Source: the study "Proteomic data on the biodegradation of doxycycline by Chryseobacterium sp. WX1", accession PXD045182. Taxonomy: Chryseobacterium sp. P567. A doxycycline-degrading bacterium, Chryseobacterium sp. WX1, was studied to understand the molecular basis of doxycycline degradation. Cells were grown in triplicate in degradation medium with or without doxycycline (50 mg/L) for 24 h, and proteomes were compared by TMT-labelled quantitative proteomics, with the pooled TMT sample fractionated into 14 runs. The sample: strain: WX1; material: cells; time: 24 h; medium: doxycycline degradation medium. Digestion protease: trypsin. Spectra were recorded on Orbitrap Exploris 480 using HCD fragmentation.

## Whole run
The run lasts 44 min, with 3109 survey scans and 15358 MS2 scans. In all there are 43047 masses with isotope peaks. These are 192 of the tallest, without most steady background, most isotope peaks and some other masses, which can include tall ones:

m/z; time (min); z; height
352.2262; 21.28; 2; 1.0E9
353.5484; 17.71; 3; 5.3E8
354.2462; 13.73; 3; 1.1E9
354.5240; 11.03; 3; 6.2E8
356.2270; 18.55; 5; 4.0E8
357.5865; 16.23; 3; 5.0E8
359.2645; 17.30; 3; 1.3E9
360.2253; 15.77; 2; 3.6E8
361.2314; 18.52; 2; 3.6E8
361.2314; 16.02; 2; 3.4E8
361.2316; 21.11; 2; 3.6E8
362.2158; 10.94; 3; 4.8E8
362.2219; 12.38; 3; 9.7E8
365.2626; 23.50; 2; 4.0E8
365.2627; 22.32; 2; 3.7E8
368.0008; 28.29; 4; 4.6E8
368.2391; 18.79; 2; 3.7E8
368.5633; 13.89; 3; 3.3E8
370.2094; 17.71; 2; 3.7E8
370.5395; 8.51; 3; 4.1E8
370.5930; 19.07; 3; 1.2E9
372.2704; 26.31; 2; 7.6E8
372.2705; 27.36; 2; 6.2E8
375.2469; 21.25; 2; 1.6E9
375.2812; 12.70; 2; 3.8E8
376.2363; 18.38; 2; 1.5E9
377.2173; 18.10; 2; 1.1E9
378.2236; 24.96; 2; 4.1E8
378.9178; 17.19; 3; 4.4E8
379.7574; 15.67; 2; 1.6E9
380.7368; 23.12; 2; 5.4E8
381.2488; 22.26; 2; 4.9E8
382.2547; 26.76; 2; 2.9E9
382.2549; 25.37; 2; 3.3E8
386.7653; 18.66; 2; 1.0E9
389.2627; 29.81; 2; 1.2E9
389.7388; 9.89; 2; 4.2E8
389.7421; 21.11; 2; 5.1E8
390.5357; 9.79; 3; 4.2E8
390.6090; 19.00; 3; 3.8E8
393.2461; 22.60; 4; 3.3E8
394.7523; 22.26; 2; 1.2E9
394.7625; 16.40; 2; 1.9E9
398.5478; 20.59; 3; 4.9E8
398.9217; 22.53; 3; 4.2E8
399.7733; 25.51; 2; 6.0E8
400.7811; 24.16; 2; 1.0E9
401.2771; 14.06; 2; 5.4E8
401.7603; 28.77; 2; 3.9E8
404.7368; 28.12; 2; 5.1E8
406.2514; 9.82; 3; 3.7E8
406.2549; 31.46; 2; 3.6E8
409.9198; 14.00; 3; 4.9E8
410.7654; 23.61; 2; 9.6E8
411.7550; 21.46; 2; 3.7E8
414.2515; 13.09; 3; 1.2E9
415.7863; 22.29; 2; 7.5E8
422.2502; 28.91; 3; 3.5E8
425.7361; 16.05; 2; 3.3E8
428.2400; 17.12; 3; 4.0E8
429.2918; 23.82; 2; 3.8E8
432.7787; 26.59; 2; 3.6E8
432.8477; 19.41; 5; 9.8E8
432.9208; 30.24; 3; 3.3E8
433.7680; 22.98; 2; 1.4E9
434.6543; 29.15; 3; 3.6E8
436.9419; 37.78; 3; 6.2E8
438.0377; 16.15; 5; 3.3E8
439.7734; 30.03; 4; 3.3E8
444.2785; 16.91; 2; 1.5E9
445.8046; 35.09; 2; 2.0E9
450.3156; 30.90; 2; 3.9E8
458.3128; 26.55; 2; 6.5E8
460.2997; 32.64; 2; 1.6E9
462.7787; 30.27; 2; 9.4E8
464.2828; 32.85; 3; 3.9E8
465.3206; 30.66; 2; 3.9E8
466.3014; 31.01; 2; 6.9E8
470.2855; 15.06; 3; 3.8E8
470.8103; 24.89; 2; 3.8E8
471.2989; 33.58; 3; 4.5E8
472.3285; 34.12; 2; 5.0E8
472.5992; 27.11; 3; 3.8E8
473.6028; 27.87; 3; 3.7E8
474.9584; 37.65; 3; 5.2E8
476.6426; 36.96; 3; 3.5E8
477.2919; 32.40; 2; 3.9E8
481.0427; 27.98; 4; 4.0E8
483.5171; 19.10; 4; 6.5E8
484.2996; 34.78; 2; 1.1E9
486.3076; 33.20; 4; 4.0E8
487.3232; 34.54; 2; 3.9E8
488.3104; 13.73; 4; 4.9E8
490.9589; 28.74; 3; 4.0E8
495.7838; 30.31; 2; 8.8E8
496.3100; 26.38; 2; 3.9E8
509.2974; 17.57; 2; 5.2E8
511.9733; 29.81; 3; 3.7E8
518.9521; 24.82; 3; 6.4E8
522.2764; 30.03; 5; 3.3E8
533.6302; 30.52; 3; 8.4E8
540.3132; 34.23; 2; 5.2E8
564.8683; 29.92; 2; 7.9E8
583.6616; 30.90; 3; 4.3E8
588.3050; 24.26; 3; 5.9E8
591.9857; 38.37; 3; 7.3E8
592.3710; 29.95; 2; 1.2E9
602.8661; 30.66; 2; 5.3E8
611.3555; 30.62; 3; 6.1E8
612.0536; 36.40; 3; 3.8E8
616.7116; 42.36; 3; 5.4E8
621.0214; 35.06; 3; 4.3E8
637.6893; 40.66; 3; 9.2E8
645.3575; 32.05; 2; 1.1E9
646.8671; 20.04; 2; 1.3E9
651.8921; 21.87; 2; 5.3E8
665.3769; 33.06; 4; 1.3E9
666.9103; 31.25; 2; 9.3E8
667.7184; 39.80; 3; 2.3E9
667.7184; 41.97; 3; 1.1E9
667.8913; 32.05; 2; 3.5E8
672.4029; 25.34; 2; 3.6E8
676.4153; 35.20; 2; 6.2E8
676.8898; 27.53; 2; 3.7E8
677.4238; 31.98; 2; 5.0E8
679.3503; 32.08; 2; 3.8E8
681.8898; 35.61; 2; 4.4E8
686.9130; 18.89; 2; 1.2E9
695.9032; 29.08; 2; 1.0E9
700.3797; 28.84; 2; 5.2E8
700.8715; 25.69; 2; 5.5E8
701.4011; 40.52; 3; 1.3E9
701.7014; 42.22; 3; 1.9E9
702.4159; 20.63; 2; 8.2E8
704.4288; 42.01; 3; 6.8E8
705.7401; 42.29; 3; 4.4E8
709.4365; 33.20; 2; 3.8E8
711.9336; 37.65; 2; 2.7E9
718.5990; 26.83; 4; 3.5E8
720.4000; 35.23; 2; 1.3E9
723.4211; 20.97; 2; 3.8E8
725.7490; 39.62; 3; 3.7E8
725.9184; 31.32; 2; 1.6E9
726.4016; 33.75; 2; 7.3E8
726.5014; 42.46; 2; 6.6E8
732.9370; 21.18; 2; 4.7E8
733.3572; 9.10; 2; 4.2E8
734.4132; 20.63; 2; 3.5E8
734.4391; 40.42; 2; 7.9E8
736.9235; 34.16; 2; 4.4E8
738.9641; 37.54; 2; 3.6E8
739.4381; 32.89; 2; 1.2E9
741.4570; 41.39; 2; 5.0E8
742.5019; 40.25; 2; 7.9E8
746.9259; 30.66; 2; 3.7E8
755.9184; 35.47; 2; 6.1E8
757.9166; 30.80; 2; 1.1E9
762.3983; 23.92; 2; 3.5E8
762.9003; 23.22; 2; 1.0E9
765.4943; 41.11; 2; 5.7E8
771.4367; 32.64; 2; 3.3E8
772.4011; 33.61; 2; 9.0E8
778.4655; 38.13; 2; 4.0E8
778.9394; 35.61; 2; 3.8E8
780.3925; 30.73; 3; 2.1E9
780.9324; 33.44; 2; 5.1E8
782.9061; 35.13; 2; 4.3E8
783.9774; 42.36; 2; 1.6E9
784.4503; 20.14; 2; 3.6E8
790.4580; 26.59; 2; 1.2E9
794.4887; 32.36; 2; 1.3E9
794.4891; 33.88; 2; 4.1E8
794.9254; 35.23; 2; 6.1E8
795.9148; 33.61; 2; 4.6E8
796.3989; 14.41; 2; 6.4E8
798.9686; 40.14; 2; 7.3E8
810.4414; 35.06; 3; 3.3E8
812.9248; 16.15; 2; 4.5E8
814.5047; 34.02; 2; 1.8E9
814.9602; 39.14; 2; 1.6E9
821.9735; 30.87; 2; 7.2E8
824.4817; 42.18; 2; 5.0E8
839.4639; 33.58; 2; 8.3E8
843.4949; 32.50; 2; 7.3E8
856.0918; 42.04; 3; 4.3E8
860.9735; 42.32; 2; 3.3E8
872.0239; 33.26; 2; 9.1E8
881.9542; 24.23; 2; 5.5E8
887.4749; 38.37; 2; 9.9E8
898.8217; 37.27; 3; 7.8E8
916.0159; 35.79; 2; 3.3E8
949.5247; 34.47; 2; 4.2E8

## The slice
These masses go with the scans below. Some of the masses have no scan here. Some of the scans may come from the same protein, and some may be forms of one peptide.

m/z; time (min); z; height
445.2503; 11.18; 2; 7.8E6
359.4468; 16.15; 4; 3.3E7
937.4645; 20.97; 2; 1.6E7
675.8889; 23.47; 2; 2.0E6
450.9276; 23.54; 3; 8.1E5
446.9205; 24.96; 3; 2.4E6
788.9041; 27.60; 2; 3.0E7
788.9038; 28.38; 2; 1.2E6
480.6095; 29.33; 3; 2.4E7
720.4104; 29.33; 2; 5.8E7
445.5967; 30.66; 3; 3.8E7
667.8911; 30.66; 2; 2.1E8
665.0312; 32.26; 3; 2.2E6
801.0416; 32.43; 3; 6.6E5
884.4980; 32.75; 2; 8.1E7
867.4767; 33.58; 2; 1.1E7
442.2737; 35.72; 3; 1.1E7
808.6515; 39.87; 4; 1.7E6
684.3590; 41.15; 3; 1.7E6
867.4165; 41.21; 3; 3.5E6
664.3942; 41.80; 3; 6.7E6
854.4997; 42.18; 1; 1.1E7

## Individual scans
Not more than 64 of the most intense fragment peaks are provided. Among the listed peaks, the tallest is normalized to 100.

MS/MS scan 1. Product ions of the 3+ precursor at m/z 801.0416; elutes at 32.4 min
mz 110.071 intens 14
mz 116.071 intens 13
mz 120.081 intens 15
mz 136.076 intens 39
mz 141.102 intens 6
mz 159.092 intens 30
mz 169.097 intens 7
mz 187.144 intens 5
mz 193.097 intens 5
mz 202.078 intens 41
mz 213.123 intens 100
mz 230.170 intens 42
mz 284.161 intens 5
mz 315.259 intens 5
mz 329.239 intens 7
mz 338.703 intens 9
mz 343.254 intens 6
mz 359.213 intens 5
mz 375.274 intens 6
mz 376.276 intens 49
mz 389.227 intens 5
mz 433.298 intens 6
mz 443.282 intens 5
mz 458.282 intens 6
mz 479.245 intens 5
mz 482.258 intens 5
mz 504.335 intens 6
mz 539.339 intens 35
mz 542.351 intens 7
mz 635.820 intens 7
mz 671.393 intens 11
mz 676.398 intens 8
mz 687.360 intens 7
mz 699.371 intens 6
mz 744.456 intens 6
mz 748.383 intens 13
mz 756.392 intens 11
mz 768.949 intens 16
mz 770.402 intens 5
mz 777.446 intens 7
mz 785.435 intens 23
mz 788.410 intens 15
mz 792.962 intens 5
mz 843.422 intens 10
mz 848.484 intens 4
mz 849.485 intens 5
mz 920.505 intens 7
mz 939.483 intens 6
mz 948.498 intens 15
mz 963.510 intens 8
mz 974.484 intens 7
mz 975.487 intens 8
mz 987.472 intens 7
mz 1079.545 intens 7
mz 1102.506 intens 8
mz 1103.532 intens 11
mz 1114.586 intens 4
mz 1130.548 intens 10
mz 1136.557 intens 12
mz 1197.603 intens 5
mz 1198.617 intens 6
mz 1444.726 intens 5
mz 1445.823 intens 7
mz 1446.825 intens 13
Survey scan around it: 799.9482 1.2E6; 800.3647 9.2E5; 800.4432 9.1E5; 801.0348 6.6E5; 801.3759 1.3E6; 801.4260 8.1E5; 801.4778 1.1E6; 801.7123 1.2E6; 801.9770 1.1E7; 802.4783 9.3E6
Peaks accounted for: 136.076 Imm-Y | 230.170 intact tag | 329.239 b1 | 376.276 y1 | 443.282 b2 | 539.339 y2 | 542.351 b3 | 671.393 b4 | 699.371 y3 | 756.392 y4 | 785.435 b5 | 843.422 y5 | 920.505 a6 | 948.498 b6 | 987.472 y7 | 1079.545 b7 | 1102.506 y8 | 1136.557 b8
First choice: [TMT6plex]-VNVENYMGYN[Deamidated]GSSGC[Carbamidomethyl]YK[TMT6plex] (0.90)
Protein: T9SS type A sorting domain-containing protein (EU348_07845, A0A411DL53, Chryseobacterium indologenes)

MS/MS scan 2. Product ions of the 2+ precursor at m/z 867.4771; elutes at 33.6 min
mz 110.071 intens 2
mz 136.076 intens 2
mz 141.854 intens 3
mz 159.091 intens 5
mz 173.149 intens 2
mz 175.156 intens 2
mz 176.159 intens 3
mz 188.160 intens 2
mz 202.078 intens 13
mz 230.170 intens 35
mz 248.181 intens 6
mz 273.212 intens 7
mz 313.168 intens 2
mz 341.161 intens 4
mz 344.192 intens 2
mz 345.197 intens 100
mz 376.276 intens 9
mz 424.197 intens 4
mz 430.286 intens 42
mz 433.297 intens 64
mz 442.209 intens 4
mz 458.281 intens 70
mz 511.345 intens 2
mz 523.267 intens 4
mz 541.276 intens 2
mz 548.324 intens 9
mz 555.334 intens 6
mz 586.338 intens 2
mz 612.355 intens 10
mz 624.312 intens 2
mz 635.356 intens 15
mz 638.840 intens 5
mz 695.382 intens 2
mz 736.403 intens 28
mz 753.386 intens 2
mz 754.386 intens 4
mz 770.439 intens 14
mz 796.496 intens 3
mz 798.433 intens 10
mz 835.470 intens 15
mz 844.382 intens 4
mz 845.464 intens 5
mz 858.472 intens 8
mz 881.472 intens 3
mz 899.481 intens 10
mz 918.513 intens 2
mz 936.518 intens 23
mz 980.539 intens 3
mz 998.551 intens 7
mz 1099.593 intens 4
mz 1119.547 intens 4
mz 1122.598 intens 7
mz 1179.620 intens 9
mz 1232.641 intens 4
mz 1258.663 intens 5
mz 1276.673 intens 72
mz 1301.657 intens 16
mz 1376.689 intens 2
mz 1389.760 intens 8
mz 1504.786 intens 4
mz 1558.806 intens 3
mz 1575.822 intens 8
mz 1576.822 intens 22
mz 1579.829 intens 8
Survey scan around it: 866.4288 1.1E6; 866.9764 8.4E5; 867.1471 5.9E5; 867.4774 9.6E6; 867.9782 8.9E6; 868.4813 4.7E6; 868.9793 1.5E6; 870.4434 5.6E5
Peaks accounted for: 159.091 Imm-W | 230.170 intact tag | 341.161 int. PGW | 345.197 b1 | 376.276 y1 | 430.286 a2 | 433.297 y2 | 442.209 int. PGWT | 458.281 b2 | 541.276 int. PGWTV | 548.324 y3 | 555.334 b3 | 612.355 b4 | 635.356 y4 | 638.840 y10++ | 695.382 y11++ | 736.403 y5 | 770.439 a5 | 798.433 b5 | 835.470 y6 | 858.472 prec-H2O++ | 881.472 b6-H2O | 899.481 b6 | 918.513 y7-H2O | 936.518 y7 | 980.539 b7-H2O | 998.551 b7 | 1099.593 b8 | 1122.598 y8 | 1179.620 y9 | 1258.663 y10-H2O | 1276.673 y10 | 1301.657 b10 | 1389.760 y11
First choice: [TMT6plex]-DIPGWTVTSDGK[TMT6plex] (0.99)
Protein: Isoleucine--tRNA ligase (ileS, A0A411DNW4, Chryseobacterium indologenes)

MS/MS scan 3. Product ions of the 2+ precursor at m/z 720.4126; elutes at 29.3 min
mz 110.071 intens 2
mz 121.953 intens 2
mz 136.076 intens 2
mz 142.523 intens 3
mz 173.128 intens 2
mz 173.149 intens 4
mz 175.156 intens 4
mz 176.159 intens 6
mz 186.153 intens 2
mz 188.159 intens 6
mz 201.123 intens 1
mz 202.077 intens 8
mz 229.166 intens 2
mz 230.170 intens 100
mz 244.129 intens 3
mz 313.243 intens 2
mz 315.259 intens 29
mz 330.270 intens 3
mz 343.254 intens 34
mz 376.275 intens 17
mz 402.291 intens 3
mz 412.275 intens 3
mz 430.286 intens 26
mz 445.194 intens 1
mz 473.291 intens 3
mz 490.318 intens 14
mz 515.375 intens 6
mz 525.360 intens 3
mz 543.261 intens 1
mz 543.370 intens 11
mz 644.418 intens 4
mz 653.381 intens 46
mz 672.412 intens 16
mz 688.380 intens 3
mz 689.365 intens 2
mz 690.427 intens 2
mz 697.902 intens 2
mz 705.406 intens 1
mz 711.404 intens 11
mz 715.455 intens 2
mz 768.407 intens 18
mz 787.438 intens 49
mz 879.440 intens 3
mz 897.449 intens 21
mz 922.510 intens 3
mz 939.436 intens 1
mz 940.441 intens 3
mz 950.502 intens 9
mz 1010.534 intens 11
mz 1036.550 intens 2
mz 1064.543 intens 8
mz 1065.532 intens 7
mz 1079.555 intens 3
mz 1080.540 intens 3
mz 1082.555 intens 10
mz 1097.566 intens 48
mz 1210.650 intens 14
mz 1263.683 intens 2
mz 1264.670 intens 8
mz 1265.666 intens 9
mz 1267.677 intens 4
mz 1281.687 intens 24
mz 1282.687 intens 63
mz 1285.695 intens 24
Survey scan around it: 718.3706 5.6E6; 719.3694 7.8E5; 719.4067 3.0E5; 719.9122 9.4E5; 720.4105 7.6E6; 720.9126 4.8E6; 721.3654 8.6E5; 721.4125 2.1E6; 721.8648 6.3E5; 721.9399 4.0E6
Peaks accounted for: 136.076 Imm-Y | 173.128 int. SI-CO | 201.123 int. SI | 230.170 intact tag | 315.259 a1 | 343.254 b1 | 376.275 y1 | 402.291 a2 | 412.275 b2-H2O | 430.286 b2 | 445.194 int. SIED | 473.291 y2-NH3 | 490.318 y2 | 515.375 a3 | 525.360 b3-H2O | 543.370 b3 | 644.418 a4 | 653.381 y3 | 672.412 b4 | 711.404 prec-H2O++ | 768.407 y4 | 787.438 b5 | 879.440 y5-H2O | 897.449 y5 | 922.510 a6 | 950.502 b6 | 1010.534 y6 | 1036.550 a7 | 1064.543 b7 | 1079.555 y7-H2O | 1080.540 y7-NH3 | 1097.566 y7
First choice: [TMT6plex]-ISIEDYNK[TMT6plex] (0.99)
Protein: Isoleucine--tRNA ligase (ileS, A0A411DNW4, Chryseobacterium indologenes)

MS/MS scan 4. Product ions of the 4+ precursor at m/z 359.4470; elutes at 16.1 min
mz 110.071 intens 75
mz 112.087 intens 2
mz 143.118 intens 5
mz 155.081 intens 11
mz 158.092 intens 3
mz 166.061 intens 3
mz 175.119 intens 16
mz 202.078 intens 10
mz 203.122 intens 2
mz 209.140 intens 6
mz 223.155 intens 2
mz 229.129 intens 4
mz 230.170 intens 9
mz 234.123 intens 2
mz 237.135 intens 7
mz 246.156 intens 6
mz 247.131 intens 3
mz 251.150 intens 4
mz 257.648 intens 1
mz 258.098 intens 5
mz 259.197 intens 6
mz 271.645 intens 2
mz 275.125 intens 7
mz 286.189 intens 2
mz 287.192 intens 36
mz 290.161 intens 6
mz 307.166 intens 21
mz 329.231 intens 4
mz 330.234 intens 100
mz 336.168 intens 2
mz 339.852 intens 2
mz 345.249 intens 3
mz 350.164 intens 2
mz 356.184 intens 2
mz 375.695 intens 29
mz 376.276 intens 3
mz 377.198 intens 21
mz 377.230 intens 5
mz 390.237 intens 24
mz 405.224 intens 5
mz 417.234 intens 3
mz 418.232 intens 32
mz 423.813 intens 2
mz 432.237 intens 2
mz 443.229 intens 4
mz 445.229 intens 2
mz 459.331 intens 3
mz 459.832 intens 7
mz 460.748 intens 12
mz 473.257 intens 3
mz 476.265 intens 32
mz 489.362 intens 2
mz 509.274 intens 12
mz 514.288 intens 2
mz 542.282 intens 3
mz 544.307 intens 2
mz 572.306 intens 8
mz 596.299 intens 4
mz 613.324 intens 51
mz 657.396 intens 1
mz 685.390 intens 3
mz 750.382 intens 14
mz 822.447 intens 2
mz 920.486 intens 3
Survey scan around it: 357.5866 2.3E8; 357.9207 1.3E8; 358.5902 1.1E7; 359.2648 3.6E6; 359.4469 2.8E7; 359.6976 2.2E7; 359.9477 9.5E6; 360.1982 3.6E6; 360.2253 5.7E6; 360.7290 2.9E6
Peaks accounted for: 110.071 Imm-H | 112.087 Imm-R-NH3 | 155.081 int. PG | 158.092 y1-NH3 | 175.119 y1 | 209.140 int. HV-CO | 223.155 int. IH-CO | 229.129 y2-NH3 | 230.170 intact tag | 237.135 int. HV | 246.156 y2 | 247.131 int. HH-CO | 251.150 int. IH | 259.197 a1 | 275.125 int. HH | 287.192 b1 | 307.166 y5++ | 339.852 y9+++ | 375.695 y6++ | 377.198 y3 | 390.237 a2 | 405.224 int. PGIH | 418.232 b2 | 432.237 y7++ | 445.229 int. GIHH | 460.748 y8++ | 476.265 y4 | 509.274 y9++ | 542.282 int. PGIHH | 572.306 b4 | 596.299 y5-NH3 | 613.324 y5 | 657.396 a5 | 685.390 b5 | 750.382 y6 | 822.447 b6 | 920.486 y8
First choice: [TMT6plex]-GMPGIHHVMAR (0.99)
Protein: Isoleucine--tRNA ligase (ileS, A0A411DNW4, Chryseobacterium indologenes)

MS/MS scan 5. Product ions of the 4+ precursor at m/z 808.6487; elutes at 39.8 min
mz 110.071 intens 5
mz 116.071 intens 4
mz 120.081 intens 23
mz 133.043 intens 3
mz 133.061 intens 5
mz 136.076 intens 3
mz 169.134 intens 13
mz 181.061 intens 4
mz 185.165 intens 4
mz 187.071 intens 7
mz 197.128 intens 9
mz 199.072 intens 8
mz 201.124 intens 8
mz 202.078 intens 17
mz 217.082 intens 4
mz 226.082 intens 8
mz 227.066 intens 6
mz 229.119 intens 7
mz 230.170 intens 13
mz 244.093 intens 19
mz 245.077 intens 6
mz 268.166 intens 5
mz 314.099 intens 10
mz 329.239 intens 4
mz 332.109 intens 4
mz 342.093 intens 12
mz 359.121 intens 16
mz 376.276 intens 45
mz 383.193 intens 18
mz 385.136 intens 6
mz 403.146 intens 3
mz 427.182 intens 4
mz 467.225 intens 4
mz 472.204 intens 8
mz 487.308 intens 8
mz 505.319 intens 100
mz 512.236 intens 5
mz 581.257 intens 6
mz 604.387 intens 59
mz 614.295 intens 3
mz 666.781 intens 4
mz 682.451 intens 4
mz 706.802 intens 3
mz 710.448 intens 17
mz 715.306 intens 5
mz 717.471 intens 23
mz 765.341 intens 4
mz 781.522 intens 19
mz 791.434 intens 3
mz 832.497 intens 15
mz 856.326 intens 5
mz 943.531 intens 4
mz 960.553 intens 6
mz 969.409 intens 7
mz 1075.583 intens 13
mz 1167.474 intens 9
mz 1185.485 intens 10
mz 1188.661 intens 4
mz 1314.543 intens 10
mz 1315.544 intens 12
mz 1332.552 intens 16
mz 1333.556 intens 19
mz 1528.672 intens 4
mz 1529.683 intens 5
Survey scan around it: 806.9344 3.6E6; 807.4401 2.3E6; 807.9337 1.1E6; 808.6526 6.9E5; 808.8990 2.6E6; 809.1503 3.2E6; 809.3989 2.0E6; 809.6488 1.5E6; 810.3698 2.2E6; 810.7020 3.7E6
Peaks accounted for: 110.071 Imm-H | 120.081 Imm-F | 133.043 Imm-C(cam) | 169.134 int. PV-CO | 187.071 int. AD | 197.128 int. PV | 199.072 int. ES-H2O | 201.124 int. SL | 217.082 int. ES | 226.082 b2-H2O | 227.066 b2-NH3 | 229.119 int. ID | 230.170 intact tag | 244.093 b2 | 245.077 int. DE | 268.166 int. PVA | 314.099 int. DES-H2O | 332.109 int. DES | 359.121 int. DQD | 376.276 y1 | 383.193 int. PVAD | 403.146 int. ADES | 467.225 int. HLTD | 472.204 int. IDQD | 487.308 y2-H2O | 505.319 y2 | 512.236 int. PVADE | 604.387 y3 | 666.781 b11++ | 715.306 b12++ | 717.471 y4 | 832.497 y5 | 856.326 b7 | 943.531 y6-NH3 | 960.553 y6 | 969.409 b8 | 1075.583 y7 | 1167.474 b10-H2O | 1185.485 b10 | 1188.661 y8 | 1314.543 b11-H2O | 1315.544 b11-H2O isotope | 1332.552 b11 | 1333.556 b11 isotope | 1528.672 b13 | 1529.683 b13 isotope
First choice: ENC[Carbamidomethyl]ESVHLTDFPVADESLIDQDLVEK[TMT6plex] (0.90)
Protein: a variant or close relative of Isoleucine--tRNA ligase (ileS, A0A411DNW4, Chryseobacterium indologenes)

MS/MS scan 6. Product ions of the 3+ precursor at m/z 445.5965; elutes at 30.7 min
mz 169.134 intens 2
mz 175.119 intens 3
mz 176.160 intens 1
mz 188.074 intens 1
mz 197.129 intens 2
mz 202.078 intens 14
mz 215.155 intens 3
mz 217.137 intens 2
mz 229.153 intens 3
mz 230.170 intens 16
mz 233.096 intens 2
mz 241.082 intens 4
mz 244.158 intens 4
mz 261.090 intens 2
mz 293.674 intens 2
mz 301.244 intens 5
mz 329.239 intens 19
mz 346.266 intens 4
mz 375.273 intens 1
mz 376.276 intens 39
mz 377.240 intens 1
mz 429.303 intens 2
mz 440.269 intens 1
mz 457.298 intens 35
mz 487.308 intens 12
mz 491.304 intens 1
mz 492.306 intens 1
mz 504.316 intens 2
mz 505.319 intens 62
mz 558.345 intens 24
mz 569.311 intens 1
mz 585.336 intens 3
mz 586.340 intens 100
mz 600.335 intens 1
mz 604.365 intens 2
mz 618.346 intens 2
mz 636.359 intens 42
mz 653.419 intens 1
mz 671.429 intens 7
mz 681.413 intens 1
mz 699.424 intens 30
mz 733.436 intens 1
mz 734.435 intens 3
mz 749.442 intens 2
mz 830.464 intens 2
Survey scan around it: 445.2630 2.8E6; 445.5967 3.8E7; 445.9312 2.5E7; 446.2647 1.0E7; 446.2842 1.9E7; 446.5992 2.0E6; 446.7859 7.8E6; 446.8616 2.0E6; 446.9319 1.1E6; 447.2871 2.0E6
Peaks accounted for: 230.170 intact tag | 233.096 int. ME-CO | 244.158 y2-H2O++ | 261.090 int. ME | 301.244 a1 | 329.239 b1 | 376.276 y1 | 429.303 a2 | 440.269 b2-NH3 | 457.298 b2 | 487.308 y2-H2O | 505.319 y2 | 558.345 a3 | 569.311 b3-NH3 | 586.340 b3 | 618.346 y3-H2O | 636.359 y3 | 671.429 a4 | 681.413 b4-H2O | 699.424 b4 | 749.442 y4 | 830.464 b5
First choice: [TMT6plex]-VQELMEK[TMT6plex] (0.99)
Protein: Pyridoxal phosphate homeostasis protein (EU348_21550, A0A411DT85, Chryseobacterium indologenes)

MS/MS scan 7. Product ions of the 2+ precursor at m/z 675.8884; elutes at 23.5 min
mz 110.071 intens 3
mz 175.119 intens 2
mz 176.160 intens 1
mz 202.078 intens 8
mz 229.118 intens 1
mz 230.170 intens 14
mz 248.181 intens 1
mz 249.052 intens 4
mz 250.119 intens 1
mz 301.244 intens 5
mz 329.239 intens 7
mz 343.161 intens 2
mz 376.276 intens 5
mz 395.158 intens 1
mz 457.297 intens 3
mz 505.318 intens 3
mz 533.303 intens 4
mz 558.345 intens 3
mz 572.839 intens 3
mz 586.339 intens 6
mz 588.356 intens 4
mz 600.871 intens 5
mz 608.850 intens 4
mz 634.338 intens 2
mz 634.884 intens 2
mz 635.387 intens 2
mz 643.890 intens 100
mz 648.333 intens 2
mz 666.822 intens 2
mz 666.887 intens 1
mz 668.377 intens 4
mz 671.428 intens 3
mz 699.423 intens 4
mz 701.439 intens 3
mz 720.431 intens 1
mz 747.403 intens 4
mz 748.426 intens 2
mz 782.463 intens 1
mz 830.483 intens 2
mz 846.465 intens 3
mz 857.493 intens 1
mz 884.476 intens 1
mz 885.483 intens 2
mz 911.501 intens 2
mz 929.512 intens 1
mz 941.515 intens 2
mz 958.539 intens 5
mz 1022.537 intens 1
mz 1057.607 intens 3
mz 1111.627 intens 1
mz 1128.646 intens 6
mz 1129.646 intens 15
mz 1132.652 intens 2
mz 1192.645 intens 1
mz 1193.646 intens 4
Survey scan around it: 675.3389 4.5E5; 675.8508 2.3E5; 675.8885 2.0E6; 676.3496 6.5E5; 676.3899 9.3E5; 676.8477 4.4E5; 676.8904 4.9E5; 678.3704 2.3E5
Against scan 6, the neutral mass is about 15.99 Da heavier. Recurring here: that scan's b1, b2, b3, b4, y1 and y2. Moved by the same mass: that scan's b5 to 846.465.
Peaks accounted for: 230.170 intact tag | 301.244 a1 | 329.239 b1 | 376.276 y1 | 457.297 b2 | 505.318 y2 | 558.345 a3 | 586.339 b3 | 588.356 y3-CH4SO | 634.338 y3-H2O | 643.890 prec-CH4SO++ | 666.887 prec-H2O++ | 671.428 a4 | 699.423 b4 | 701.439 y4-CH4SO | 782.463 b5-CH4SO | 830.483 y5-CH4SO | 846.465 b5 | 911.501 b6-CH4SO | 958.539 y6-CH4SO | 1022.537 y6
First choice: [TMT6plex]-VQELM[Oxidation]EK[TMT6plex] (0.99)
Protein: Pyridoxal phosphate homeostasis protein (EU348_21550, A0A411DT85, Chryseobacterium indologenes)

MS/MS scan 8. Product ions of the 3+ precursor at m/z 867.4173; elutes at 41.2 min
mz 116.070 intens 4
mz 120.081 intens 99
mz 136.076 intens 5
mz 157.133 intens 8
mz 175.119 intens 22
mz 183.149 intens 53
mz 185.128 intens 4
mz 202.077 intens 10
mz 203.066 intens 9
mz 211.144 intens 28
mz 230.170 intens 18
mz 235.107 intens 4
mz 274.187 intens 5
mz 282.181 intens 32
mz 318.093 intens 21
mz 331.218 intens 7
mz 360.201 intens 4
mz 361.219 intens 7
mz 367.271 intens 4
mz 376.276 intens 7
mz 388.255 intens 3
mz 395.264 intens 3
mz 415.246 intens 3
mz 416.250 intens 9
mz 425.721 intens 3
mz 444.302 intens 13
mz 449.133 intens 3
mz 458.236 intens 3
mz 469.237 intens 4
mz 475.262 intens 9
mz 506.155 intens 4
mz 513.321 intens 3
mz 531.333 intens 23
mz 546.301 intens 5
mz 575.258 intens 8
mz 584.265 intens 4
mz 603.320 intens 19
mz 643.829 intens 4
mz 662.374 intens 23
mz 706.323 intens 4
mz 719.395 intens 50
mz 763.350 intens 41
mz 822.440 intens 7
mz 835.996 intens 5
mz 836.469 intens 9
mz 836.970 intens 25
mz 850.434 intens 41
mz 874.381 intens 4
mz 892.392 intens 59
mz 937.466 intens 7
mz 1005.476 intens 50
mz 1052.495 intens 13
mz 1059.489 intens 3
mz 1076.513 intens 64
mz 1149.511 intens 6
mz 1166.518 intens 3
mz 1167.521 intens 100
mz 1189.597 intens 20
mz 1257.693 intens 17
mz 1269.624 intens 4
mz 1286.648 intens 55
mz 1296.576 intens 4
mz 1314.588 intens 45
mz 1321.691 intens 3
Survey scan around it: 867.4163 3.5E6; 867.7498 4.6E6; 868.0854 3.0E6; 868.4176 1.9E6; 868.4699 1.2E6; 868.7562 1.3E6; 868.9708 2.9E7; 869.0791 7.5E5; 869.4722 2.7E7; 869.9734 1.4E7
Peaks accounted for: 120.081 Imm-F | 157.133 int. IA-CO | 175.119 y1 | 183.149 int. PI-CO | 185.128 int. IA | 203.066 int. SD | 211.144 int. PI | 230.170 intact tag | 274.187 y2 | 282.181 int. PIA | 318.093 int. SDD | 331.218 b1 | 361.219 y3 | 395.264 int. PIAI | 444.302 b2 | 449.133 int. MSDD | 458.236 y4-NH3 | 475.262 y4 | 513.321 b3-H2O | 531.333 b3 | 546.301 y5 | 603.320 y6 | 643.829 y12++ | 662.374 b4 | 719.395 b5 | 763.350 y7 | 822.440 a6 | 850.434 b6 | 874.381 y8-H2O | 892.392 y8 | 937.466 b7 | 1005.476 y9 | 1052.495 b8 | 1059.489 y10-NH3 | 1076.513 y10 | 1149.511 b9-H2O | 1167.521 b9 | 1189.597 y11 | 1269.624 y12-NH3 | 1286.648 y12 | 1296.576 b10-H2O | 1314.588 b10
First choice: [TMT6plex]-TLSMGMSDDFPIAIEC[Carbamidomethyl]GANSVR (0.99)
Protein: Pyridoxal phosphate homeostasis protein (EU348_21550, A0A411DT85, Chryseobacterium indologenes)

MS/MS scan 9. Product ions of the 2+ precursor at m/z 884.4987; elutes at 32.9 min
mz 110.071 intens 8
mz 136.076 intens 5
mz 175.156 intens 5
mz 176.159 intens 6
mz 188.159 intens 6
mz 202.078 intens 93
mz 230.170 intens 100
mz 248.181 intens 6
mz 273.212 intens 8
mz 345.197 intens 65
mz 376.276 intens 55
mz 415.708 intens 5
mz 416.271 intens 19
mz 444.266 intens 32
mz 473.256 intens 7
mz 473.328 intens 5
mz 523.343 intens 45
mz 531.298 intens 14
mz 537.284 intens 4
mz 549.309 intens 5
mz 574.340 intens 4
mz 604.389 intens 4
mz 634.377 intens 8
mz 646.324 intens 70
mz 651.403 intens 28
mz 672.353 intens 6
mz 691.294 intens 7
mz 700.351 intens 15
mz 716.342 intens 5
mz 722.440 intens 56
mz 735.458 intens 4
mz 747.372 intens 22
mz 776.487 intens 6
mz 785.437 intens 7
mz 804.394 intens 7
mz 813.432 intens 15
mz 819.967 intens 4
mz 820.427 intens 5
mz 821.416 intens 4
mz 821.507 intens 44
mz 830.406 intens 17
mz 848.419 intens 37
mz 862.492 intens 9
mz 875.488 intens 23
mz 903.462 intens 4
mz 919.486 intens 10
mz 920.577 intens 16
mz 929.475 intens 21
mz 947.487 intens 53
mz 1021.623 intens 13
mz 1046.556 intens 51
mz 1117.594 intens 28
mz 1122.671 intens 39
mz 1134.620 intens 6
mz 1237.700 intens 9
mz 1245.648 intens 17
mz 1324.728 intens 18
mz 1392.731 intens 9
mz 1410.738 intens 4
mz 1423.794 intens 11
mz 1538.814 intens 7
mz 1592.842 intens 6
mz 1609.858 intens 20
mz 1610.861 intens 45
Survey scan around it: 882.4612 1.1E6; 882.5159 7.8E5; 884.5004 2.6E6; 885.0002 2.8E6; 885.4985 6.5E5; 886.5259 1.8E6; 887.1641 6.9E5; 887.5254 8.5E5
Peaks accounted for: 230.170 intact tag | 345.197 b1 | 376.276 y1 | 416.271 a2 | 444.266 b2 | 523.343 y2 | 531.298 b3 | 634.377 y3-NH3 | 646.324 b4 | 651.403 y3 | 722.440 y4 | 747.372 b5 | 820.427 a6 | 821.507 y5 | 830.406 b6-H2O | 848.419 b6 | 875.488 prec-H2O++ | 920.577 y6 | 929.475 b7-H2O | 947.487 b7 | 1021.623 y7 | 1046.556 b8 | 1117.594 b9 | 1122.671 y8 | 1237.700 y9 | 1245.648 b10 | 1324.728 y10 | 1392.731 b11 | 1423.794 y11
First choice: [TMT6plex]-DVSDTTVVAQFK[TMT6plex] (0.99)
Protein: Isoleucine--tRNA ligase (ileS, A0A411DNW4, Chryseobacterium indologenes)

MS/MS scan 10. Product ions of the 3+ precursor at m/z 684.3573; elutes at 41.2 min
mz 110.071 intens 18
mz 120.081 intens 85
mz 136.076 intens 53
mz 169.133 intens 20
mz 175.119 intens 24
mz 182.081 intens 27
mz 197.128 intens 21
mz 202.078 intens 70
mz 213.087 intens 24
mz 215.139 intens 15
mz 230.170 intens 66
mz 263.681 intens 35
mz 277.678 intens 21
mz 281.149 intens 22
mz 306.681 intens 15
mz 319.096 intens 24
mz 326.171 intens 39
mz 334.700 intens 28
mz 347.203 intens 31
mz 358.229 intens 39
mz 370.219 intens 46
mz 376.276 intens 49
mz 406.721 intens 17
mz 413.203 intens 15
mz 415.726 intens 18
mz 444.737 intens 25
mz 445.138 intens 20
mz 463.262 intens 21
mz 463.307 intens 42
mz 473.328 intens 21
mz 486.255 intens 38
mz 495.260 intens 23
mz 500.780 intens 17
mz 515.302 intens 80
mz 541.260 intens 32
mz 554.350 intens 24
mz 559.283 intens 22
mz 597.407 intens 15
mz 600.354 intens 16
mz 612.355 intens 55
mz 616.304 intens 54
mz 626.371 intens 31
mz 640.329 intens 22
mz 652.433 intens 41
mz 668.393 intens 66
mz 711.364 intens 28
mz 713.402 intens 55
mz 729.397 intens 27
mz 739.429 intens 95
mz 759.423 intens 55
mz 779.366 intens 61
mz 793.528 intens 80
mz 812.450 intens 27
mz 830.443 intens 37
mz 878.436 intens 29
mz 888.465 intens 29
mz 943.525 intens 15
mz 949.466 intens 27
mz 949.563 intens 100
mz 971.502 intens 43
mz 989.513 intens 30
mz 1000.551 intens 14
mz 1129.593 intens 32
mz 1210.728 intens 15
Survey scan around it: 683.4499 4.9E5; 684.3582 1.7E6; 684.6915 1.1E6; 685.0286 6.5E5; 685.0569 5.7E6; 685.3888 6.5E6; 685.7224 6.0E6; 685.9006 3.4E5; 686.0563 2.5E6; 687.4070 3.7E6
Peaks accounted for: 120.081 Imm-F | 136.076 Imm-Y | 175.119 y1 | 230.170 intact tag | 347.203 y3 | 515.302 b3 | 559.283 y5 | 612.355 b4 | 616.304 y6 | 759.423 b5 | 779.366 y7 | 878.436 y8 | 888.465 b6 | 949.466 y9 | 971.502 b7-H2O | 989.513 b7
First choice: [TMT6plex]-AVDPFETLAVYGPDATR (0.99)
Protein: Isoleucine--tRNA ligase (ileS, A0A411DNW4, Chryseobacterium indologenes)

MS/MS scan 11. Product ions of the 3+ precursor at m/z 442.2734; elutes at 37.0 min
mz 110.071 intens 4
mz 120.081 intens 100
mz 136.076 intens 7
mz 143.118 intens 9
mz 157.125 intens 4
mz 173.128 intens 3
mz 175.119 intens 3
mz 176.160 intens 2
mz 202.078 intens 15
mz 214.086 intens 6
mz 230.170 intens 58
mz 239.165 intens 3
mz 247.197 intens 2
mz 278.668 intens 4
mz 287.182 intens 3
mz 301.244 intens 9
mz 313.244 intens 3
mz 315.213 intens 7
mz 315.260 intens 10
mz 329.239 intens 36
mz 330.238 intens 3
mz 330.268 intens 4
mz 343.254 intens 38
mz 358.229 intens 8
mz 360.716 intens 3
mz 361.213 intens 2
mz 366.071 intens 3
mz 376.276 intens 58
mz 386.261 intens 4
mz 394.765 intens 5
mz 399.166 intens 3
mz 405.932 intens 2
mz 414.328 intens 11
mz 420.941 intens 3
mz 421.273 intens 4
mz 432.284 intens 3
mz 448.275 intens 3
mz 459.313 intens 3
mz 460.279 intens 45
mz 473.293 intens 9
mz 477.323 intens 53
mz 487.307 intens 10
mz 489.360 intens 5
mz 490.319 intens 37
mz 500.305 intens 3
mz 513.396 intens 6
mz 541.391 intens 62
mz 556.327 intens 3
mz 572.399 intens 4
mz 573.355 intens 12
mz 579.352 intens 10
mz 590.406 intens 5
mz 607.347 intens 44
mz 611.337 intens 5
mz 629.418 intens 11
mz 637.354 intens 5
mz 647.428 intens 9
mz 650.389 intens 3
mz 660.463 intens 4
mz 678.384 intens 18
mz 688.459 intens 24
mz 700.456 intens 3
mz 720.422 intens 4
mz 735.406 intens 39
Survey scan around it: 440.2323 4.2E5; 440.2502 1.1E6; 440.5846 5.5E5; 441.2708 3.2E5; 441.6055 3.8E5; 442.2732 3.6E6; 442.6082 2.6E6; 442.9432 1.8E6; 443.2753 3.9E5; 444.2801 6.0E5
Peaks accounted for: 120.081 Imm-F | 230.170 intact tag | 239.165 y2++ | 301.244 a1 | 315.213 y4-H2O++ | 329.239 b1 | 376.276 y1 | 432.284 a2 | 459.313 y2-H2O | 460.279 b2 | 477.323 y2 | 572.399 y3-H2O | 579.352 a3 | 590.406 y3 | 607.347 b3 | 629.418 y4-H2O | 647.428 y4 | 650.389 a4 | 678.384 b4 | 700.456 y5-H2O | 735.406 b5
First choice: [TMT6plex]-VMFAGLTK[TMT6plex] (0.99)
Protein: Pseudouridine synthase (EU348_10845, A0A411DU56, Chryseobacterium indologenes)

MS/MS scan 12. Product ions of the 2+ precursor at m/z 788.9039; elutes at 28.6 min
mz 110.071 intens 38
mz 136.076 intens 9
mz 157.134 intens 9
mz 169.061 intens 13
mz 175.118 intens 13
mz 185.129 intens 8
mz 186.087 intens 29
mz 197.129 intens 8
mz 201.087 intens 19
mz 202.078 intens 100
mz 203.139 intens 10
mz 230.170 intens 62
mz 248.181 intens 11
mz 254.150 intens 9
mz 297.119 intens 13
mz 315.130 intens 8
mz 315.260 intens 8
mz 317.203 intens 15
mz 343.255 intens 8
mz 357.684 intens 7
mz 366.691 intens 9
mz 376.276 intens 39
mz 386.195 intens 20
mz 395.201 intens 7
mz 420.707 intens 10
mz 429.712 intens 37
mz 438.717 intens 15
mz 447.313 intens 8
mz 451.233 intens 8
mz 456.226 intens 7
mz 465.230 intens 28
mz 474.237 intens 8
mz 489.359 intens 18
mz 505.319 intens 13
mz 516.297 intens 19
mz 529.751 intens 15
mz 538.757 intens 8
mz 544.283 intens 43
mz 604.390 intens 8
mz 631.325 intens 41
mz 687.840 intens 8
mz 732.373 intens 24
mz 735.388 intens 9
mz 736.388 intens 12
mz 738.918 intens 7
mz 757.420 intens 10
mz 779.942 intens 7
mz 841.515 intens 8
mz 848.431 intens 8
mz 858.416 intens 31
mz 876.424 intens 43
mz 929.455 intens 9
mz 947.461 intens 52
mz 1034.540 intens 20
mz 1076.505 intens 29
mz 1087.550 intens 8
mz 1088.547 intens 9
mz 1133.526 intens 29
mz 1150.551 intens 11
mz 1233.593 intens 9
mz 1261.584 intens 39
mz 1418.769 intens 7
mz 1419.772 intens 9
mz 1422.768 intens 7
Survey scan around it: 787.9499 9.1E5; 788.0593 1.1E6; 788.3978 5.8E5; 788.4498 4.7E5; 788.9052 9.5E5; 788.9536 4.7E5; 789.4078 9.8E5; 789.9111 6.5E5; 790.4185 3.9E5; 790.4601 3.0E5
Peaks accounted for: 185.129 y2-H2O | 203.139 y2 | 230.170 intact tag | 315.130 int. AQD | 317.203 b1 | 516.297 b3 | 631.325 b4 | 732.373 b5 | 848.431 a7 | 858.416 b7-H2O | 876.424 b7 | 929.455 b8-H2O | 947.461 b8 | 1076.505 b9 | 1133.526 b10 | 1233.593 a11 | 1261.584 b11
First choice: [TMT6plex]-SAQDTGSAEGQIAL (0.99)
Protein: Small ribosomal subunit protein uS15 (rpsO, A0A411DQR4, Chryseobacterium indologenes)

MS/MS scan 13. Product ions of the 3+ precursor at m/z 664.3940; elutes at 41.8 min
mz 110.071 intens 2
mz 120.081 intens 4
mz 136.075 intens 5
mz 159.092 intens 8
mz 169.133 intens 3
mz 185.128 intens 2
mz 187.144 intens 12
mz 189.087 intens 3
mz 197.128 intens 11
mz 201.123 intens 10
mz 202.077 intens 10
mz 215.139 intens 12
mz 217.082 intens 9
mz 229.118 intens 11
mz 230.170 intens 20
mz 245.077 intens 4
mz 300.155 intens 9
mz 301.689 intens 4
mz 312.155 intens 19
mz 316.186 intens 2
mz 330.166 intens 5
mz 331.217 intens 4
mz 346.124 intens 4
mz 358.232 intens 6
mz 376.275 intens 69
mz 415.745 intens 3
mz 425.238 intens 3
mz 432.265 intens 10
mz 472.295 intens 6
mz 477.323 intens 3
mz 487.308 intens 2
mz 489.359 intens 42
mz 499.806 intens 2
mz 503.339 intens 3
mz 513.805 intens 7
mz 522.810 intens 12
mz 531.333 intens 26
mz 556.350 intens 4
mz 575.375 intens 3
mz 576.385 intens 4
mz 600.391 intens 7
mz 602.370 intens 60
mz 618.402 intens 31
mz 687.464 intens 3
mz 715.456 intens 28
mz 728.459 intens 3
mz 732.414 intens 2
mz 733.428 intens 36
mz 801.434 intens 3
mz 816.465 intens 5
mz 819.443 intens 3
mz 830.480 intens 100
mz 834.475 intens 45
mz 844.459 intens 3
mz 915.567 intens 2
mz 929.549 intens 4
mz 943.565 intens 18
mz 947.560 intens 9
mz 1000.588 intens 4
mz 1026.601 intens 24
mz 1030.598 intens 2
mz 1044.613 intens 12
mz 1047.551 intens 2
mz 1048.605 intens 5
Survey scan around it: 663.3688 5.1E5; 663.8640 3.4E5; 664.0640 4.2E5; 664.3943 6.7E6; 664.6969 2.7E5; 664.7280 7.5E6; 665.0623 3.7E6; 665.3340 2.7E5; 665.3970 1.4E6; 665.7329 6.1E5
Peaks accounted for: 185.128 int. AL | 187.144 int. LT-CO | 189.087 int. TD-CO | 197.128 int. LT-H2O | 201.123 int. TV | 215.139 int. LT | 217.082 int. TD | 229.118 int. LD | 230.170 intact tag | 245.077 int. DE | 300.155 int. ALD | 312.155 int. DLT-H2O | 316.186 int. TLT | 330.166 int. DLT | 331.217 b1 | 346.124 int. TDE | 376.275 y1 | 432.265 b2 | 489.359 y2 | 503.339 a3 | 531.333 b3 | 600.391 y3-H2O | 602.370 b4 | 618.402 y3 | 687.464 a5 | 715.456 b5 | 733.428 y4 | 816.465 y5-H2O | 830.480 b6 | 834.475 y5 | 915.567 a7 | 929.549 y6-H2O | 943.565 b7 | 947.560 y6 | 1026.601 b8-H2O | 1030.598 y7-H2O | 1044.613 b8 | 1048.605 y7
First choice: [TMT6plex]-TTVALDLTLTDELK[TMT6plex] (0.99)
Protein: Isoleucine--tRNA ligase (ileS, A0A411DNW4, Chryseobacterium indologenes)

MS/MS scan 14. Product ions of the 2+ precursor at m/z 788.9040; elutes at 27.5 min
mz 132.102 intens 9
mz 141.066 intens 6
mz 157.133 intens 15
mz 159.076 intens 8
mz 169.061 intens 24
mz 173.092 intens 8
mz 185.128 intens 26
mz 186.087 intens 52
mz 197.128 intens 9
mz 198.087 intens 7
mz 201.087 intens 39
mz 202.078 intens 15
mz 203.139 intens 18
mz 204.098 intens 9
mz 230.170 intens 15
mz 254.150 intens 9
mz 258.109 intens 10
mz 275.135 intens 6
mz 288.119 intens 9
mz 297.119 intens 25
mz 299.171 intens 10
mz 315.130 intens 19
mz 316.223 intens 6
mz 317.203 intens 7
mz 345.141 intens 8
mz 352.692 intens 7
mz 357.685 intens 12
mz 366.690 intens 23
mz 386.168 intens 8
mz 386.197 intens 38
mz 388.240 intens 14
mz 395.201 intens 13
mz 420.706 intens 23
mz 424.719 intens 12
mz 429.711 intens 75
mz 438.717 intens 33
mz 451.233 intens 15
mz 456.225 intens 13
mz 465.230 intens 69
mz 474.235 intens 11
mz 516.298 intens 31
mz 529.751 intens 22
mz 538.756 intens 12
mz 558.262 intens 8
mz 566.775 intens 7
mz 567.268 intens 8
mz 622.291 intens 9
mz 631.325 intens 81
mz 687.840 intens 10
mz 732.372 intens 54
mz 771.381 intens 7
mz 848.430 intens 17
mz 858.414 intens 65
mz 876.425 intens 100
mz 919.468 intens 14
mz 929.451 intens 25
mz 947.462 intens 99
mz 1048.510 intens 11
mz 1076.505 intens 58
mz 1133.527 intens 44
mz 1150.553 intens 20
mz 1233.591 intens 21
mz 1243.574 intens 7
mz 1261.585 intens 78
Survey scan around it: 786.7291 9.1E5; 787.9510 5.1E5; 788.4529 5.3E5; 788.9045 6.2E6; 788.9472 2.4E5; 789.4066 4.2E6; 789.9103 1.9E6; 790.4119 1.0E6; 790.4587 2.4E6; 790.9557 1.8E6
Same precursor as scan 12. The peaks in common include that scan's b4, b5, b7, b8, b9, b10, b11 and y2.
Peaks accounted for: 132.102 y1 | 141.066 int. TG-H2O | 159.076 int. TG | 173.092 int. AE-CO | 185.128 y2-H2O | 186.087 int. GQ | 201.087 int. AE | 203.139 y2 | 230.170 intact tag | 258.109 int. AEG | 288.119 int. SAE | 299.171 int. GQI | 315.130 int. AQD | 316.223 y3 | 317.203 b1 | 345.141 int. QDT | 386.168 int. AEGQ | 388.240 b2 | 516.298 b3 | 631.325 b4 | 732.372 b5 | 771.381 b6-H2O | 848.430 a7 | 858.414 b7-H2O | 876.425 b7 | 919.468 a8 | 929.451 b8-H2O | 947.462 b8 | 1048.510 a9 | 1076.505 b9 | 1133.527 b10 | 1233.591 a11 | 1243.574 b11-H2O | 1261.585 b11
First choice: [TMT6plex]-SAQDTGSAEGQIAL (0.99)
Protein: Small ribosomal subunit protein uS15 (rpsO, A0A411DQR4, Chryseobacterium indologenes)

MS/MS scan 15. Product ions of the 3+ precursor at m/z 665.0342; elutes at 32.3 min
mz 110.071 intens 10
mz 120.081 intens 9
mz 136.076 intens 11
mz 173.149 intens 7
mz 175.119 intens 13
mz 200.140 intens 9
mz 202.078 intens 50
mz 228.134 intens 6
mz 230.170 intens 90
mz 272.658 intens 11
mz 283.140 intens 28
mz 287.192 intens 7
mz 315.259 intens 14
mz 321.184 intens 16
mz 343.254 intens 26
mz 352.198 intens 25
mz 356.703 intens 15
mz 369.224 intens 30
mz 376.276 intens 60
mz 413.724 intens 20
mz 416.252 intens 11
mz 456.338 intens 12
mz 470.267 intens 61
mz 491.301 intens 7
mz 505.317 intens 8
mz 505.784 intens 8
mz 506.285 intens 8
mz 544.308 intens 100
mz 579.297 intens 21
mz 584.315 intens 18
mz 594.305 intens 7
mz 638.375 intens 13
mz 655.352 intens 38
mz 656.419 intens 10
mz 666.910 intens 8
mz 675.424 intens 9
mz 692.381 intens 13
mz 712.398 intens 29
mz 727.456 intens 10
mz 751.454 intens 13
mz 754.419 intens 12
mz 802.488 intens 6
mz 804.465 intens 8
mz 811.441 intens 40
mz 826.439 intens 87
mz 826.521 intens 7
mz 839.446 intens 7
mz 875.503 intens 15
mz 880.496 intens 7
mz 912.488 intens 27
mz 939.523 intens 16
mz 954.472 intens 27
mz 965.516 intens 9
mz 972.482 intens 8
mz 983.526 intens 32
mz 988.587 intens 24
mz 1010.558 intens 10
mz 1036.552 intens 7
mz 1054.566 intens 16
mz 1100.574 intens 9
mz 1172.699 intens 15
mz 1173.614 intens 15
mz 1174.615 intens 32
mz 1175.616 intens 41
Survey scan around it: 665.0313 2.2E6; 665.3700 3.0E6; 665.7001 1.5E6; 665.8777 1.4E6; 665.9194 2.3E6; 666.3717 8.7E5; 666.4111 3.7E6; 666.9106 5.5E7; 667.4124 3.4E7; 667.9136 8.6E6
Peaks accounted for: 175.119 y1 | 200.140 int. NL-CO | 228.134 int. NL | 230.170 intact tag | 283.140 int. PAN | 352.198 y3-NH3 | 369.224 y3 | 416.252 b1 | 470.267 y4 | 544.308 b2 | 584.315 y5 | 655.352 y6 | 712.398 b4 | 754.419 y7 | 811.441 y8 | 826.439 b5 | 912.488 y9 | 939.523 b6 | 965.516 y10-H2O | 983.526 y10 | 1010.558 b7 | 1036.552 y11-H2O | 1054.566 y11
First choice: [TMT6plex]-WQPANLAATGVANTPPR (0.99)
Protein: T9SS type A sorting domain-containing protein (EU348_07845, A0A411DL53, Chryseobacterium indologenes)

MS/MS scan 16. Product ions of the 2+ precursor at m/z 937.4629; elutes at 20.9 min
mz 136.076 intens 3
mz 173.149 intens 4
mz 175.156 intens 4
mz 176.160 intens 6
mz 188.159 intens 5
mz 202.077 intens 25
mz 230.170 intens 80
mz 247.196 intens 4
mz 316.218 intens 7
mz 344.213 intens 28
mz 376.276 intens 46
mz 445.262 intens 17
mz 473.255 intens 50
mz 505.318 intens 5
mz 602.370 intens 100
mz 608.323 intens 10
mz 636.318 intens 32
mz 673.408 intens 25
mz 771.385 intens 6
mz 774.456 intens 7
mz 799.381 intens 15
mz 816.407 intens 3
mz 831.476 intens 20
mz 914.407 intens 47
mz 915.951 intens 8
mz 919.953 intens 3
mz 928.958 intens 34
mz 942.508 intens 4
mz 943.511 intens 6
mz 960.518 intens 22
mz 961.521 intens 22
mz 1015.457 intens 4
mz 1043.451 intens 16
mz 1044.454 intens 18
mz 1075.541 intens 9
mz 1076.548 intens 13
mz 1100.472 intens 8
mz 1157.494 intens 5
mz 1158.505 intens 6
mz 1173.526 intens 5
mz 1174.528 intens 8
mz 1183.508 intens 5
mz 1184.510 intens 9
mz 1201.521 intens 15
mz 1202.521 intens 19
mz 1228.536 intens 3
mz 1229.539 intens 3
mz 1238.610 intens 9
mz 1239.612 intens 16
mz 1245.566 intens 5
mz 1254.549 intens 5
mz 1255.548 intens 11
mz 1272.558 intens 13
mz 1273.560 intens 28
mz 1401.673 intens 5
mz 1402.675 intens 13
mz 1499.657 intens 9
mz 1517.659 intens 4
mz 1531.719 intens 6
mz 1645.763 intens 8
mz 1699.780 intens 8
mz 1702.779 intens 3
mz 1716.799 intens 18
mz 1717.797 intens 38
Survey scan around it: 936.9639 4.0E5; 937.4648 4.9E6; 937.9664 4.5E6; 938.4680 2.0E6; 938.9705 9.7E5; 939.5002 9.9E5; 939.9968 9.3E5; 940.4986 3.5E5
Peaks accounted for: 136.076 Imm-Y | 230.170 intact tag | 316.218 a1 | 344.213 b1 | 376.276 y1 | 445.262 a2 | 473.255 b2 | 505.318 y2 | 602.370 y3 | 608.323 a3 | 636.318 b3 | 673.408 y4 | 771.385 a4 | 774.456 y5 | 799.381 b4 | 831.476 y6 | 914.407 b5 | 928.958 prec-NH3++ | 942.508 y7-H2O | 960.518 y7 | 961.521 y7 isotope | 1015.457 a6 | 1043.451 b6 | 1044.454 b6 isotope | 1075.541 y8 | 1100.472 b7 | 1173.526 a8 | 1174.528 a8 isotope | 1183.508 b8-H2O | 1201.521 b8 | 1202.521 b8 isotope | 1238.610 y9 | 1254.549 b9-H2O | 1272.558 b9 | 1401.673 y10
First choice: [TMT6plex]-NEYYDEGTAPEK[TMT6plex] (0.99)
Protein: Isoleucine--tRNA ligase (ileS, A0A411DNW4, Chryseobacterium indologenes)

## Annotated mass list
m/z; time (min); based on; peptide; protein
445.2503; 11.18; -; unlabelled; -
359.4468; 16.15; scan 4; [TMT6plex]-GMPGIHHVMAR; ileS
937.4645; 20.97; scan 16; [TMT6plex]-NEYYDEGTAPEK[TMT6plex]; ileS
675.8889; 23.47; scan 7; [TMT6plex]-VQELM[Oxidation]EK[TMT6plex]; Pyridoxal phosphate homeostasis protein (A0A411DT85)
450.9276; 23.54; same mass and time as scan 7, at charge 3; [TMT6plex]-VQELM[Oxidation]EK[TMT6plex]; Pyridoxal phosphate homeostasis protein (A0A411DT85)
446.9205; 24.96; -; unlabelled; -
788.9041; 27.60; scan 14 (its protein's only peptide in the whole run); [TMT6plex]-SAQDTGSAEGQIAL; rpsO (rests on one peptide)
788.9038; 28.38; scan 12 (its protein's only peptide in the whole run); [TMT6plex]-SAQDTGSAEGQIAL; rpsO (rests on one peptide)
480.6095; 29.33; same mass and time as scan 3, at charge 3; [TMT6plex]-ISIEDYNK[TMT6plex]; ileS
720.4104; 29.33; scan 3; [TMT6plex]-ISIEDYNK[TMT6plex]; ileS
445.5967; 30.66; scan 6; [TMT6plex]-VQELMEK[TMT6plex]; Pyridoxal phosphate homeostasis protein (A0A411DT85)
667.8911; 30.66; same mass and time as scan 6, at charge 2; [TMT6plex]-VQELMEK[TMT6plex]; Pyridoxal phosphate homeostasis protein (A0A411DT85)
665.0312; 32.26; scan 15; [TMT6plex]-WQPANLAATGVANTPPR; T9SS type A sorting domain-containing protein (A0A411DL53)
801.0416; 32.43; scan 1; [TMT6plex]-VNVENYMGYN[Deamidated]GSSGC[Carbamidomethyl]YK[TMT6plex]; T9SS type A sorting domain-containing protein (A0A411DL53)
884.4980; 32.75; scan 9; [TMT6plex]-DVSDTTVVAQFK[TMT6plex]; ileS
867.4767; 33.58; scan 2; [TMT6plex]-DIPGWTVTSDGK[TMT6plex]; ileS
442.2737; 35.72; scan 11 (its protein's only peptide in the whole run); [TMT6plex]-VMFAGLTK[TMT6plex]; Pseudouridine synthase (A0A411DU56) (rests on one peptide)
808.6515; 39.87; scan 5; ENC[Carbamidomethyl]ESVHLTDFPVADESLIDQDLVEK[TMT6plex]; a variant or close relative of ileS
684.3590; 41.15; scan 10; [TMT6plex]-AVDPFETLAVYGPDATR; ileS
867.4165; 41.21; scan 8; [TMT6plex]-TLSMGMSDDFPIAIEC[Carbamidomethyl]GANSVR; Pyridoxal phosphate homeostasis protein (A0A411DT85)
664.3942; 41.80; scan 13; [TMT6plex]-TTVALDLTLTDELK[TMT6plex]; ileS
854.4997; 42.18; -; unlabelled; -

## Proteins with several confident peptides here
- Scans 1 and 15: 2 peptides of T9SS type A sorting domain-containing protein (EU348_07845, A0A411DL53, Chryseobacterium indologenes). These scans cover residues 295-311 and 334-350 of its 716 residues.
- Scans 2, 3, 4, 5, 9, 10, 13 and 16: 8 peptides of Isoleucine--tRNA ligase (ileS, A0A411DNW4, Chryseobacterium indologenes) or of its close relatives.
- Scans 6, 7 and 8: 2 peptides of Pyridoxal phosphate homeostasis protein (EU348_21550, A0A411DT85, Chryseobacterium indologenes). These scans cover residues 48-54 and 185-206 of its 219 residues.